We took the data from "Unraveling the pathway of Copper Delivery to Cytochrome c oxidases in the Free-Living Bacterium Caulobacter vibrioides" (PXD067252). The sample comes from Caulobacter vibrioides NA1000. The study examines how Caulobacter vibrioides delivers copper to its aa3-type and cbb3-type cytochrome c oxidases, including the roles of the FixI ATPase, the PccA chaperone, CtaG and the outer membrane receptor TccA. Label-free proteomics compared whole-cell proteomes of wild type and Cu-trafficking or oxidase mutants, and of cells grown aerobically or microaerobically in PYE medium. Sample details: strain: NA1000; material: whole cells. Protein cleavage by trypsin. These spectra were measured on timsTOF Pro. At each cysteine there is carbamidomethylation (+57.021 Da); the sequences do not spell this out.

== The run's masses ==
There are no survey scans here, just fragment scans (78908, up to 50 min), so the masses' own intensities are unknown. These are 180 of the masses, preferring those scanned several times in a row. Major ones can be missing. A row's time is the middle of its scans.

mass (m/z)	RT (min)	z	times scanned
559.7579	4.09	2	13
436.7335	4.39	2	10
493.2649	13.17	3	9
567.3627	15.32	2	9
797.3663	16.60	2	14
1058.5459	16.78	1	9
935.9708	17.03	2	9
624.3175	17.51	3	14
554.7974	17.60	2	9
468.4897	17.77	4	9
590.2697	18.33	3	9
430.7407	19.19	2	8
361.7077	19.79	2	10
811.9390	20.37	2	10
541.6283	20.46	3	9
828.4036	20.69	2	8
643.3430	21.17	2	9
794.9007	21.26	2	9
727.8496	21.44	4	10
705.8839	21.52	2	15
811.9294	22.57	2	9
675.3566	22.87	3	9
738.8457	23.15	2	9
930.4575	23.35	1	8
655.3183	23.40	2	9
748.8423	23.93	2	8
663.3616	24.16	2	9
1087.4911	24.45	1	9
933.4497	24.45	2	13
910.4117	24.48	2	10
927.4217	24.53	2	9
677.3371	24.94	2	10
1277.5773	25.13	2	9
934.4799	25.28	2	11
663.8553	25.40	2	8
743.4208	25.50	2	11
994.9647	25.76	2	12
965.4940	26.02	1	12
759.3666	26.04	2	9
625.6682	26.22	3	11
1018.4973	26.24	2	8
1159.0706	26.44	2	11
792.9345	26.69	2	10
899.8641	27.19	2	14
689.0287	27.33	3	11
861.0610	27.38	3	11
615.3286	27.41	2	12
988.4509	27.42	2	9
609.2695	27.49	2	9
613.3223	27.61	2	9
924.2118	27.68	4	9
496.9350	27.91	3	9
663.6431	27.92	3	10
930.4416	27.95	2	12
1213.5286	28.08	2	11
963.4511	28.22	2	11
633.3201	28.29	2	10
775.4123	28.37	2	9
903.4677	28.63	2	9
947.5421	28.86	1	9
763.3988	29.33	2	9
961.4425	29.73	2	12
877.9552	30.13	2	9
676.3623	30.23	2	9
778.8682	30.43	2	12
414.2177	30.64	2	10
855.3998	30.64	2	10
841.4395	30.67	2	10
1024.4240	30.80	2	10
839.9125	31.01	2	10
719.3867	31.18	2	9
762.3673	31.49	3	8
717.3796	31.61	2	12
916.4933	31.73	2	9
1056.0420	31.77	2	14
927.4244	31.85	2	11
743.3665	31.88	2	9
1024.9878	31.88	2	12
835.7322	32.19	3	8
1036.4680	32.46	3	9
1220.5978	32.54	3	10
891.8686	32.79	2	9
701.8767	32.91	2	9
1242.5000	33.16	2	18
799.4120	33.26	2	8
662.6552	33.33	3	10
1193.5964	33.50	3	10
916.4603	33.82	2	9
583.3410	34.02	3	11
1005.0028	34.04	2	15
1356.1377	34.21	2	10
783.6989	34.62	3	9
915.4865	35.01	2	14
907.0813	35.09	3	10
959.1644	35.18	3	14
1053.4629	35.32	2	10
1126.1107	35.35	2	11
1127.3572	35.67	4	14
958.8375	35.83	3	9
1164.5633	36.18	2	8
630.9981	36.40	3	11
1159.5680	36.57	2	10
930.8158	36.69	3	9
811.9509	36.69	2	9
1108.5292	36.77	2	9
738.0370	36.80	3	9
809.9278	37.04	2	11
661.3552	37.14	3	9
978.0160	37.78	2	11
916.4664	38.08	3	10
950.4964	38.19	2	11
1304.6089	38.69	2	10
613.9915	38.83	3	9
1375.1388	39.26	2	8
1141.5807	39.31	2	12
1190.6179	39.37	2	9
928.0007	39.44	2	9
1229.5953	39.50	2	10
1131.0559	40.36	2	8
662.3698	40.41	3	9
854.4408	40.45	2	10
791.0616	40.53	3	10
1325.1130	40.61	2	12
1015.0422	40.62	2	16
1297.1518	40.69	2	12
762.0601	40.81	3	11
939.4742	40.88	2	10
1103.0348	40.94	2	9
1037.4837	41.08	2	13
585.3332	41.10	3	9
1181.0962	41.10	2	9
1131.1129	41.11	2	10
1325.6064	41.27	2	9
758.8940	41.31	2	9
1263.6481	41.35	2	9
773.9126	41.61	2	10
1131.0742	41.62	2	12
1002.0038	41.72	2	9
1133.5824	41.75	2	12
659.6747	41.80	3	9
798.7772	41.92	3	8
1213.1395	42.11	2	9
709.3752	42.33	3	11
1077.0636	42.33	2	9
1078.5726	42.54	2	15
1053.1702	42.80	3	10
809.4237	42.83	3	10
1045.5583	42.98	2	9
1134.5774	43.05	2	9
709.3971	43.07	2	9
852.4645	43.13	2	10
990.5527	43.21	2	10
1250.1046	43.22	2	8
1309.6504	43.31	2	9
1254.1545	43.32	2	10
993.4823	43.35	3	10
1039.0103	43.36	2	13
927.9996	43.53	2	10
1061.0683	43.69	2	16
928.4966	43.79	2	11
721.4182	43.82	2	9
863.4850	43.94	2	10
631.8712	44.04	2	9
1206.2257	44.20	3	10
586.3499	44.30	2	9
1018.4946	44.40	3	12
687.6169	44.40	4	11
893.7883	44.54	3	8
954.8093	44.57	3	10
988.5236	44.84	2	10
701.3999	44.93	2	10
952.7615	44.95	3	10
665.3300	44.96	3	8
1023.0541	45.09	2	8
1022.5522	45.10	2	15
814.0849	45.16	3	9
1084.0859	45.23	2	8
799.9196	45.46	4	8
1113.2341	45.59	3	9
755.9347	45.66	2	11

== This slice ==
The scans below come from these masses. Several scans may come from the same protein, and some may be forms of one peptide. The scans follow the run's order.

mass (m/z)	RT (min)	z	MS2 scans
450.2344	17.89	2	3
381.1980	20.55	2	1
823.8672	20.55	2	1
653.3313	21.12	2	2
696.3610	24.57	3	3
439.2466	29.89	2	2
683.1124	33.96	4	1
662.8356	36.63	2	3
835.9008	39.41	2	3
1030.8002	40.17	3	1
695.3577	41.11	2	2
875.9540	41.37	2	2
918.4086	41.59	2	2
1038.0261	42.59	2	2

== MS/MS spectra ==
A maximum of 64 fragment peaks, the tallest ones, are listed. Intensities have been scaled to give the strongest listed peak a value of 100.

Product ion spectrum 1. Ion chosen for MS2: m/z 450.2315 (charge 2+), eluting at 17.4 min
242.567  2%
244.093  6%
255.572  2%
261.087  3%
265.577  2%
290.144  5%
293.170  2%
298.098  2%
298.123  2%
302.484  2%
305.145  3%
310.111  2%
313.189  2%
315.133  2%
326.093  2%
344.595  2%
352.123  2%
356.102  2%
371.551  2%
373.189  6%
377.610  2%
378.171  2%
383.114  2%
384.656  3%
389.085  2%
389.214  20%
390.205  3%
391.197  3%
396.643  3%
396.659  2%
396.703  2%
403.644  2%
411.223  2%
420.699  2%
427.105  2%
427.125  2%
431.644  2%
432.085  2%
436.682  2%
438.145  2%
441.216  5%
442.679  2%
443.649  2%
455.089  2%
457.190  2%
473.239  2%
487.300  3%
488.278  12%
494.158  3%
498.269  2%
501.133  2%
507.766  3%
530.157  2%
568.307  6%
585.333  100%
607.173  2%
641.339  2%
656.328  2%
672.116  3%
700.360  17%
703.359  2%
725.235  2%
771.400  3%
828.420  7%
Proposed peptides:
1. AGADPVVDR, 99%
From: Flagellum-specific ATP synthase (fliI, B8H363)
Peaks accounted for:
y5 585.333
y3 389.214
y6 700.360
y4 488.278
y8 828.420
y5-NH3 568.307
internal-GAD 244.093
y2 290.144
y7 771.400
y5 2+ 293.170
internal-DPVV 411.223
b4 315.133

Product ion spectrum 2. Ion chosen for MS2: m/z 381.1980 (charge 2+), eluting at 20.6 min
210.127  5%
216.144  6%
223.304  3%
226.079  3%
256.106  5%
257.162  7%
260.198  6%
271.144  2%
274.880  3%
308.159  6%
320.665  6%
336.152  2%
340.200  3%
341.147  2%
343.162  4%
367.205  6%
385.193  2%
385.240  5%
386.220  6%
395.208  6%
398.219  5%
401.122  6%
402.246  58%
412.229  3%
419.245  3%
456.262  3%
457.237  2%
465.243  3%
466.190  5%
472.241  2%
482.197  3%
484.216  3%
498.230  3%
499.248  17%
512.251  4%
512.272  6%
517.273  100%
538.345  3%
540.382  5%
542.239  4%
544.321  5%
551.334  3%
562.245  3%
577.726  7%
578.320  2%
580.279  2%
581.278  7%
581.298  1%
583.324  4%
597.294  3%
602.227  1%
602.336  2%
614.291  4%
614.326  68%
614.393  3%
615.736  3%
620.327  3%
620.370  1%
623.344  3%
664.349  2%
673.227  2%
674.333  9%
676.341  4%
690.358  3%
Proposed peptides: unknown

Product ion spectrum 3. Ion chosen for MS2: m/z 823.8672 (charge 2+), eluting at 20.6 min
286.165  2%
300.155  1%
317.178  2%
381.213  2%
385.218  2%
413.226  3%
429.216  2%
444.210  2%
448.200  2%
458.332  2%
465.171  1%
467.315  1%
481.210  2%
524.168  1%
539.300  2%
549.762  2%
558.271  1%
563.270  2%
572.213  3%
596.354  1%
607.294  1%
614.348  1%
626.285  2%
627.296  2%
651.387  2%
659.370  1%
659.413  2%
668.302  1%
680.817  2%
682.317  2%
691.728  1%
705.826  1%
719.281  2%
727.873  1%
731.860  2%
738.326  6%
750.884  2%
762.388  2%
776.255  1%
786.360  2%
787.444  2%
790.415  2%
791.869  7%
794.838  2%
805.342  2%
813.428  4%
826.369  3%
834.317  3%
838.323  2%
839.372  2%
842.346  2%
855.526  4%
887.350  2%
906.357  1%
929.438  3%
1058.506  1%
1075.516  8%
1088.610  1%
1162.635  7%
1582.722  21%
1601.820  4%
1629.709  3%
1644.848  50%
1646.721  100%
Proposed peptides:
1. TADM(ox)HFDAETVTHR, 90%
From: S-adenosylmethionine-dependent methyltransferase (CCNA_00065, A0A0H3C5V4)
Peaks accounted for:
parent 1646.721
y9 1075.516
parent-CH4SO 2+ 791.869
y7 813.428
b5 572.213
y3 413.226
b6 719.281

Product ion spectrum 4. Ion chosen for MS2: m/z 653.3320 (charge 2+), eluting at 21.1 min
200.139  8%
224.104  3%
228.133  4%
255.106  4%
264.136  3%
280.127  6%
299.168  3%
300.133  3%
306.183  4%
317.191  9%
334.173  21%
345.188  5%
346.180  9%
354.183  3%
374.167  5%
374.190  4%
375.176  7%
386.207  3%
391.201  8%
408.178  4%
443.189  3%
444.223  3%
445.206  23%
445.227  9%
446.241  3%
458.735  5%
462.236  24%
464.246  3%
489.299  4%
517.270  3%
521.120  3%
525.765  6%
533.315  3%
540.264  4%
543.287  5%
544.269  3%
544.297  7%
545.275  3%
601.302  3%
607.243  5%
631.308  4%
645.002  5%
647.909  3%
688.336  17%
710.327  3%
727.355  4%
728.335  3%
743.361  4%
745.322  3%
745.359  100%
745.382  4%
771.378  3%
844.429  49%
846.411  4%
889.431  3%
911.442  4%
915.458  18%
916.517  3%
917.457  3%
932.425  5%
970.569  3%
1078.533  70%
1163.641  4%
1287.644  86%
Proposed peptides:
1. QVYAVGGNAEAAR, 99%
From: Inositol ABC transport system, permease protein IatP (iatP, A0A0H3C5V7)
Peaks accounted for:
y8 745.359
y11 1078.533
y9 844.429
b4 462.236
b4-NH3 445.206
internal-VYA 334.173
y10 915.458
y7 688.336
y3 317.191
a2 200.139
b3 391.201
b3-NH3 374.167
b5-H2O 543.287
y8-H2O 727.355
b2 228.133
y6 631.308
y4 446.241
y5 517.270
y8-NH3 728.335
b4-H2O 444.223
b5-NH3 544.269
b6-NH3 601.302
b8-H2O 771.378

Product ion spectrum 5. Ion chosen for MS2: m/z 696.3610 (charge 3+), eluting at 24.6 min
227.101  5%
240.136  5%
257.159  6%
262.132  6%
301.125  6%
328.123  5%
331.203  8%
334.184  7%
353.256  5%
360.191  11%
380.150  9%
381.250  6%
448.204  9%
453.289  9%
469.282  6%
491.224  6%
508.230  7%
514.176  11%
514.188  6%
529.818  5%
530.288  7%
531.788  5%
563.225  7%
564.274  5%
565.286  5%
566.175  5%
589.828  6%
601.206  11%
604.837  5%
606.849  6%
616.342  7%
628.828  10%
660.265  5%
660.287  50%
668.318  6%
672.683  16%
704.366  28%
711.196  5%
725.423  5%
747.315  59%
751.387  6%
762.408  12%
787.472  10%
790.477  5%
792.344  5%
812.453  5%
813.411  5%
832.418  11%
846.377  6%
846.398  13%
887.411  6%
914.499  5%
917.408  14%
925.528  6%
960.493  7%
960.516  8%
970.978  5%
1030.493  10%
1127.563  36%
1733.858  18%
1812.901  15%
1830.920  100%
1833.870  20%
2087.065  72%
Proposed peptides:
1. AGKPVYSEKPLAVSPDDADK, 99%
From: MviM-like NAD-dependent oxidoreductase (CCNA_02094, A0A0H3CB32)
Peaks accounted for:
y17 1830.920
parent 2087.065
y7 747.315
y6 660.287
y11 1127.563
y16 1733.858
y19 3+ 672.683
y17-H2O 1812.901
y9 917.408
b8 832.418
internal-PDDAD 514.176
internal-PVY 360.191
y10 1030.493
y4 448.204
b5 453.289
b9 960.516
b6 616.342
y5 563.225
y8 846.377
b3 257.159
internal-PLAV 381.250
y11 2+ 564.274
b19 2+ 970.978
b3-NH3 240.136

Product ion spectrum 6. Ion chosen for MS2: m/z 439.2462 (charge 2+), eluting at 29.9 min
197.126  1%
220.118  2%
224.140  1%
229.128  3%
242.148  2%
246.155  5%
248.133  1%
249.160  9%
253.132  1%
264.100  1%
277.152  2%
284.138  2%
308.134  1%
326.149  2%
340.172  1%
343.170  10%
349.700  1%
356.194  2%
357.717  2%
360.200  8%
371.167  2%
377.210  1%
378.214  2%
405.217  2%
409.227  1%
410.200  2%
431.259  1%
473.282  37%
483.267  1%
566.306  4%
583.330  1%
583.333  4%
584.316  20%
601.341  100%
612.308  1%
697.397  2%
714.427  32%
Proposed peptides:
1. LYQQVAR, 40%
2. YLQQVAR, 35%
3. something else, 25%
The peaks leave doubt about the order of one residue pair.
From: FadR family transcriptional regulator (CA606_09385, A0A290MRS6), if the peptide is right
Peaks accounted for (best match):
y5 601.341
y4 473.282
y5-NH3 584.316
a2 249.160
y2 246.155
y2-NH3 229.128
internal-QQV 356.194
b3 405.217
b2 277.152

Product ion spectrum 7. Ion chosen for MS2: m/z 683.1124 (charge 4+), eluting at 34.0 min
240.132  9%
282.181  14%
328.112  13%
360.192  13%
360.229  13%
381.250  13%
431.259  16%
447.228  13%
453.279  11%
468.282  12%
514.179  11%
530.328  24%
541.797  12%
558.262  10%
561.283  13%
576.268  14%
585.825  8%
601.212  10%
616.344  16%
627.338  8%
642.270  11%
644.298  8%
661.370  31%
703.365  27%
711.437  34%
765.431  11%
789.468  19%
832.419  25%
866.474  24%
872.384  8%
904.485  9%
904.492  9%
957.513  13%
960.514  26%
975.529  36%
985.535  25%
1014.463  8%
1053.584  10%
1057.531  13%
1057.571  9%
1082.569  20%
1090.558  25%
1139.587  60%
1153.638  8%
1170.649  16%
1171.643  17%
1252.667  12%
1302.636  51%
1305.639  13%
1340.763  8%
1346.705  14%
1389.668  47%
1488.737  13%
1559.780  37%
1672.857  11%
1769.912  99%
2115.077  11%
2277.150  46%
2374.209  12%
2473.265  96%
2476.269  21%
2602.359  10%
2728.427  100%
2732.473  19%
Against scan 5, the neutral mass is about 642.36 Da heavier. Shared peaks include scan 5's b5, b6, b8 and b9. Shifted by that mass: scan 5's y4 to 1090.558 (y11 here), y6 to 1302.636 (y13 here), y7 to 1389.668 (y14 here), y8 to 1488.737 (y15 here), y9 to 1559.780 (y16 here).
Proposed peptides:
1. AGKPVYSEKPLAVSPDDADKMVAAAAK, 99%
From: MviM-like NAD-dependent oxidoreductase (CCNA_02094, A0A0H3CB32)
Peaks accounted for:
y18 1769.912
y24 2473.265
y13 1302.636
y14 1389.668
y22 2277.150
y16 1559.780
y10 975.529
y7 661.370
b9 960.514
b8 832.419
y11 1090.558
y6 530.328
y8 789.468
b11 M+1 1171.643
y5 431.259
b6 616.344
b11 1170.649
internal-PVYSE 576.268
internal-PLA 282.181
internal-PVY 360.192
y10-H2O 957.513
internal-PDD 328.112
y21 2+ 1057.531
y4 360.229
y15 1488.737
internal-PLAV 381.250
internal-EKPL 468.282
b5 453.279
internal-PDDADK 642.270
y17 1672.857
internal-PDDAD 514.179
b10 1057.571
b3-NH3 240.132
y9 904.492
b13 1340.763
b11 2+ 585.825
b11-NH3 1153.638

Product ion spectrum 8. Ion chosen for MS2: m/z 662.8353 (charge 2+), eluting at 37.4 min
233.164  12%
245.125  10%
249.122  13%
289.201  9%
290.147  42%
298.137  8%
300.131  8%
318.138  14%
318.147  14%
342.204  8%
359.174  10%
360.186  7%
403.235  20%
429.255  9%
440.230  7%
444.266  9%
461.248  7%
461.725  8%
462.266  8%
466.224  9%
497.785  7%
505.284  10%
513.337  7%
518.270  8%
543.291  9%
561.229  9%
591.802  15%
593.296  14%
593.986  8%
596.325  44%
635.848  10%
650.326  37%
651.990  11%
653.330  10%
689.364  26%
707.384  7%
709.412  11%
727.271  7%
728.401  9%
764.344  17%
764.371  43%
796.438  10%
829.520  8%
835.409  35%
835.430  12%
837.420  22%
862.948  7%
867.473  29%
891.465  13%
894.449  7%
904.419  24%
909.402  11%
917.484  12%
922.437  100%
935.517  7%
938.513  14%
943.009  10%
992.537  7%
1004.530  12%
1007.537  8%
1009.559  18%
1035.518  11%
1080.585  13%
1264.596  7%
Proposed peptides:
1. AAFLSANGFGDVR, 99%
From: N-acetylmuramate/N-acetylglucosamine kinase (amgK, Q9A2M2)
Peaks accounted for:
y9 922.437
y7 764.371
b3 290.147
y6 650.326
y8 835.409
y9-H2O 904.419
b4 403.235
y11 2+ 591.802
y5 593.296
y10 1035.518
b6-H2O 543.291
y10 2+ 518.270
y9 2+ 461.725
Probable second peptide in the scan: FTSFEPEAAAAASLGQVHR [z=3] - b2 249.122, y5 596.325, y6 709.412, y7 796.438, b8 909.402, y9 938.513, y10 1009.559

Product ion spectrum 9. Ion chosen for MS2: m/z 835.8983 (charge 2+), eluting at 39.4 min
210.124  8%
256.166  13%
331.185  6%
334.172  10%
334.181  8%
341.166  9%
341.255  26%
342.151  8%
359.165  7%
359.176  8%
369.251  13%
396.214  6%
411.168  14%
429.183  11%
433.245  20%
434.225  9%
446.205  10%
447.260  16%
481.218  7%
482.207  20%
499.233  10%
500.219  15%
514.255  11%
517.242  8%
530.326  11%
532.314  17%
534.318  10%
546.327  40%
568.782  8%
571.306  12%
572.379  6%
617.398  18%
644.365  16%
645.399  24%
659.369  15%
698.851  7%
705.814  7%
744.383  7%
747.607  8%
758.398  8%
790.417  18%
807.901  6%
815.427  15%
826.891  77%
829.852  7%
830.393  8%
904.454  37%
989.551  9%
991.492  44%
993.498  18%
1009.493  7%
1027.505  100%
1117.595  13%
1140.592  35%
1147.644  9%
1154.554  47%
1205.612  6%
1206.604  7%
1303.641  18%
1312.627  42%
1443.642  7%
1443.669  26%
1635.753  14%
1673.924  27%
Proposed peptides:
1. QVMSAYSNMEELIR, 99%
From: Flagellum-specific ATP synthase (fliI, B8H363)
Peaks accounted for:
parent-H2O 2+ 826.891
y9 1154.554
y8 991.492
y11 1312.627
y7 904.454
y12 1443.669
y6 790.417
b5-NH3 500.219
y5 659.369
b4-NH3 429.183
y4 530.326
b4 446.205
b5-H2O 499.233
b3-H2O 341.166
b3-NH3 342.151
b2-H2O 210.124
b5 517.242
y9-H2O 2+ 568.782
b3 359.176
a3 331.185

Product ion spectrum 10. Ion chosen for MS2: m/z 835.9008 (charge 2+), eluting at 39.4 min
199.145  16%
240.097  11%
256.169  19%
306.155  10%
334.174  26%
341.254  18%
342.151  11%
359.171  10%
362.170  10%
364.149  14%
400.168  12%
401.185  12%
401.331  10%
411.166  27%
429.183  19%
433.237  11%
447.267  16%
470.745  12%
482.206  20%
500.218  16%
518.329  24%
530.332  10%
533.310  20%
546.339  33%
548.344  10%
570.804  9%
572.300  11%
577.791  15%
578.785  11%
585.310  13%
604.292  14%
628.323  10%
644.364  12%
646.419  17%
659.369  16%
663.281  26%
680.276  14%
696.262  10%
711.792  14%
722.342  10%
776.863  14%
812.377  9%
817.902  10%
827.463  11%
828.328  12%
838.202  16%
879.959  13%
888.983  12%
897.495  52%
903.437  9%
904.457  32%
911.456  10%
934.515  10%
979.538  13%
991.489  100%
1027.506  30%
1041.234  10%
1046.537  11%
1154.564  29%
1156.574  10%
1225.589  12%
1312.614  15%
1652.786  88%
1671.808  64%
Same precursor as scan 9 and at about the same time. Shared peaks include scan 9's b3, y4, y5, y7, y8, y9 and y11.
Proposed peptides:
1. QVMSAYSNMEELIR, 99%
From: Flagellum-specific ATP synthase (fliI, B8H363)
Peaks accounted for:
y8 991.489
y7 904.457
y9 1154.564
b6-NH3 663.281
b4-NH3 429.183
b5-NH3 500.218
y5 659.369
y11 1312.614
y10-H2O 2+ 604.292
y10 1225.589
b3-NH3 342.151
y4 530.332
y12 2+ 722.342
b3 359.171

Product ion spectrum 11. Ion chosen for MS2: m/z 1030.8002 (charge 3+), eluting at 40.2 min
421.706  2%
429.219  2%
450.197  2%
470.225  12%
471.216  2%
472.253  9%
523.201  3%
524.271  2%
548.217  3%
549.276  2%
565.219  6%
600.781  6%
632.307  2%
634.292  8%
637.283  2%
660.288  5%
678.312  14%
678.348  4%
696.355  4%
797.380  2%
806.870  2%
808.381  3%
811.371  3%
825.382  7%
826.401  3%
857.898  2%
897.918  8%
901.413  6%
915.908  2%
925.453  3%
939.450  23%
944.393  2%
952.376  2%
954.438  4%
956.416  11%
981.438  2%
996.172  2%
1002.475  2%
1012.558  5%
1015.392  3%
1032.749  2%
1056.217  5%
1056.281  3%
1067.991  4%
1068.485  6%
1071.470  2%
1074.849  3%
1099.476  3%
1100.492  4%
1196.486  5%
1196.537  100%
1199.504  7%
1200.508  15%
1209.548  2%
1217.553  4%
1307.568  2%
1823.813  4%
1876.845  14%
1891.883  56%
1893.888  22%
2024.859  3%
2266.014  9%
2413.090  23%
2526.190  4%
Proposed peptides:
1. GEQSYIFMDQPPSLETAPCPPDASPAER, 90%
From: N-acetylmuramate/N-acetylglucosamine kinase (amgK, Q9A2M2)
Peaks accounted for:
y11 1196.537
y18 1891.883
y22 2413.090
y9 939.450
b6 678.312
b17-H2O 1876.845
y9 2+ 470.225
b8 956.416
y21 2266.014
y4 472.253
y12 2+ 634.292
y17 2+ 897.918
b7 825.382
b10 1199.504
y20 2+ M+1 1068.485
b5 565.219
b6-H2O 660.288
b16 1823.813
y20 2+ 1067.991
y23 2526.190
y10 1099.476
internal-PPSLE 524.271
y15-NH3 2+ 797.380
y8 2+ 421.706

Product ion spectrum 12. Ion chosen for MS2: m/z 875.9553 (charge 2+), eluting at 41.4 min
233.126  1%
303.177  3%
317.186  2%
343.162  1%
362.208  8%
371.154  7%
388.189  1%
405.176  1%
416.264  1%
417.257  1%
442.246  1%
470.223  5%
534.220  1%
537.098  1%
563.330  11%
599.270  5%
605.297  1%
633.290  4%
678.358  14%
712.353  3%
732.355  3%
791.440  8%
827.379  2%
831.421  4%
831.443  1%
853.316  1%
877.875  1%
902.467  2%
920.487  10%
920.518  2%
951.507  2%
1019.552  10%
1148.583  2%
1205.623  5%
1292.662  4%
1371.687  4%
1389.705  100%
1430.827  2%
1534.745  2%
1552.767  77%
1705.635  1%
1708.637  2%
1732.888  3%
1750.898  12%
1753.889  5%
Proposed peptides:
1. VVYPSGEVEIDFLQR, 99%
From: MviM-like NAD-dependent oxidoreductase (CCNA_02094, A0A0H3CB32)
Peaks accounted for:
y12 1389.705
y13 1552.767
y5 678.358
parent 1750.898
y4 563.330
y7 920.487
y8 1019.552
b3 362.208
y6 791.440
internal-PSGE 371.154
internal-PSGEVE 599.270
internal-PSGEV 470.223
y10 1205.623
y12-H2O 1371.687
y11 1292.662
b8 831.421
b7 732.355
y2 303.177
y13-H2O 1534.745
y7-H2O 902.467
y9 1148.583
internal-YPSG 405.176
y3 416.264

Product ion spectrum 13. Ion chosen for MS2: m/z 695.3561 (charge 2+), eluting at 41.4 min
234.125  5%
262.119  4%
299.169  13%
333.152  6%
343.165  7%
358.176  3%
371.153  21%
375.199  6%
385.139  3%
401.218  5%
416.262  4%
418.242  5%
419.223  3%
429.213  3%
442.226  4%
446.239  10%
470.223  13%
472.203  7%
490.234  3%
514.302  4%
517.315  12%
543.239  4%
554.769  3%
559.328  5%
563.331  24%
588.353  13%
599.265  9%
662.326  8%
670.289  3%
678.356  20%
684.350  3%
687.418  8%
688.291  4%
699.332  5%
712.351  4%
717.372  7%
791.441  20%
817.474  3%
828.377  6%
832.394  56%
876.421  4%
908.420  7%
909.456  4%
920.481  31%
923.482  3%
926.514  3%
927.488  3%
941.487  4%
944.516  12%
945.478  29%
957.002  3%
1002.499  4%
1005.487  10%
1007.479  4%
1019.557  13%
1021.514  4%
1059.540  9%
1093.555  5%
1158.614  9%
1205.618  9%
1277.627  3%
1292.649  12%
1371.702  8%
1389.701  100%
Compared with scan 12, this peptide measures about 361.20 Da lighter. The peaks in common include scan 12's y3, y4, y5, y6, y7, y8, y10 and y11. Shifted by that mass: that scan's b7 to 371.153 (b4 here), b8 to 470.223 (b5 here).
Proposed peptides:
1. PSGEVEIDFLQR, 99%
From: MviM-like NAD-dependent oxidoreductase (CCNA_02094, A0A0H3CB32)
Peaks accounted for:
parent 1389.701
y7 920.481
y4 563.331
b4 371.153
y5 678.356
y6 791.441
y8 1019.557
b5 470.223
y11 1292.649
b6 599.265
y10 1205.618
y3 416.262
b7 712.351

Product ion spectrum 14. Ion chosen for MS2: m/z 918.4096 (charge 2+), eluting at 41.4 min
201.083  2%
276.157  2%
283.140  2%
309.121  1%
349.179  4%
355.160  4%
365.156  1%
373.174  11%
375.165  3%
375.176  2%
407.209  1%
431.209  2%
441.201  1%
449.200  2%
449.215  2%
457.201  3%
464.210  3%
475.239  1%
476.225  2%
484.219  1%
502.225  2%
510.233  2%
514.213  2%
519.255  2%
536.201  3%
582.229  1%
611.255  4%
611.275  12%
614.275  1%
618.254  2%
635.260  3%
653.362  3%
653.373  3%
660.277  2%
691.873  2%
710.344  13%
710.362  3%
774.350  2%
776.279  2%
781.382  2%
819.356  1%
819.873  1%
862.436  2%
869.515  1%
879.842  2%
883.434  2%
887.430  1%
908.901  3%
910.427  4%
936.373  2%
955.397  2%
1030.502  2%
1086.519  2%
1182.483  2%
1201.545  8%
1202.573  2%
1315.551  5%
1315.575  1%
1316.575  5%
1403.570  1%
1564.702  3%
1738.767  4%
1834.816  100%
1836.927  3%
Proposed peptides:
1. AEATFDN(deam)GFTAVFDSSR, 99%
From: MviM-like NAD-dependent oxidoreductase (CCNA_02094, A0A0H3CB32)
Peaks accounted for:
y6 710.344
y5 611.275
b4 373.174
y11 1201.545
y12 1316.575
b4-H2O 355.160
y3 349.179
y14 1564.702
y4 464.210
b6 635.260
y10 1086.519
b9-H2O 936.373
b5-H2O 502.225
internal-EATF 449.200
y7 781.382

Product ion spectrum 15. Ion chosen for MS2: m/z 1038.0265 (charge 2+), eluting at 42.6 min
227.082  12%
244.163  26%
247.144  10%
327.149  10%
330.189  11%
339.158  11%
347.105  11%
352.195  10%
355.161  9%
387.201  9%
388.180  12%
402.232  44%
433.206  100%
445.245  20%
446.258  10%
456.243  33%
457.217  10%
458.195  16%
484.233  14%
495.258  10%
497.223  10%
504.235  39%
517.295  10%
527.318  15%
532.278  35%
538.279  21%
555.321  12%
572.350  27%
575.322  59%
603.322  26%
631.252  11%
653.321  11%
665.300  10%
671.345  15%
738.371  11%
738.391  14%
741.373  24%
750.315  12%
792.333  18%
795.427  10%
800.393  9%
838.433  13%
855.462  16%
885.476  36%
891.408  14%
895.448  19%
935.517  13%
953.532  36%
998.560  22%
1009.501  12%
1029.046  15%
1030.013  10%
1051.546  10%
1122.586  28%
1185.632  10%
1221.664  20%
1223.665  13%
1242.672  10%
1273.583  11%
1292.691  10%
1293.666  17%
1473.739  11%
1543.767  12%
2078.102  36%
Proposed peptides:
1. VDAFVACAGWLNAQGLSAPK, 99%
From: N-acetylmuramate/N-acetylglucosamine kinase (amgK, Q9A2M2)
Peaks accounted for:
b4 433.206
y4 402.232
y9 885.476
b5 532.278
y6 572.350
b6 603.322
y2 244.163
y10 998.560
y17 2+ 895.448
b9 891.408
y12-H2O 1223.665
y6-NH3 555.321
y15 1543.767

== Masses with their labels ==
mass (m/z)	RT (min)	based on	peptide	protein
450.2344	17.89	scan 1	AGADPVVDR	fliI
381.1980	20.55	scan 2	unlabelled	-
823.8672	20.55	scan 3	TADM(ox)HFDAETVTHR	S-adenosylmethionine-dependent methyltransferase (A0A0H3C5V4)
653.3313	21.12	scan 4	QVYAVGGNAEAAR	iatP
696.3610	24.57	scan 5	AGKPVYSEKPLAVSPDDADK	MviM-like NAD-dependent oxidoreductase (A0A0H3CB32)
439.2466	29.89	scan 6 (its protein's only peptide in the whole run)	LYQQVAR (only a guess)	FadR family transcriptional regulator (A0A290MRS6), if the peptide is right (rests on one peptide)
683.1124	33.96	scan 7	AGKPVYSEKPLAVSPDDADKMVAAAAK	MviM-like NAD-dependent oxidoreductase (A0A0H3CB32)
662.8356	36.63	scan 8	AAFLSANGFGDVR	amgK
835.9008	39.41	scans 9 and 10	QVMSAYSNMEELIR	fliI
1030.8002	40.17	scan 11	GEQSYIFMDQPPSLETAPCPPDASPAER	amgK
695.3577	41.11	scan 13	PSGEVEIDFLQR	MviM-like NAD-dependent oxidoreductase (A0A0H3CB32)
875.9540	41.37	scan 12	VVYPSGEVEIDFLQR	MviM-like NAD-dependent oxidoreductase (A0A0H3CB32)
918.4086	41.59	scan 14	AEATFDN(deam)GFTAVFDSSR	MviM-like NAD-dependent oxidoreductase (A0A0H3CB32)
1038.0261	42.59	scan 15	VDAFVACAGWLNAQGLSAPK	amgK

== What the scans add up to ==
- Scans 1, 9 and 10: 2 peptides of Flagellum-specific ATP synthase (fliI, B8H363). These scans cover residues 380-393 and 399-407 of its 444 residues.
- Scans 5, 7, 12, 13 and 14: 5 peptides of MviM-like NAD-dependent oxidoreductase (CCNA_02094, A0A0H3CB32). These scans cover residues 86-112, 199-215 and 226-240 of its 305 residues.
- Scans 8, 11 and 15: 3 peptides of N-acetylmuramate/N-acetylglucosamine kinase (amgK, Q9A2M2). These scans cover residues 12-24, 43-70 and 86-105 of its 363 residues.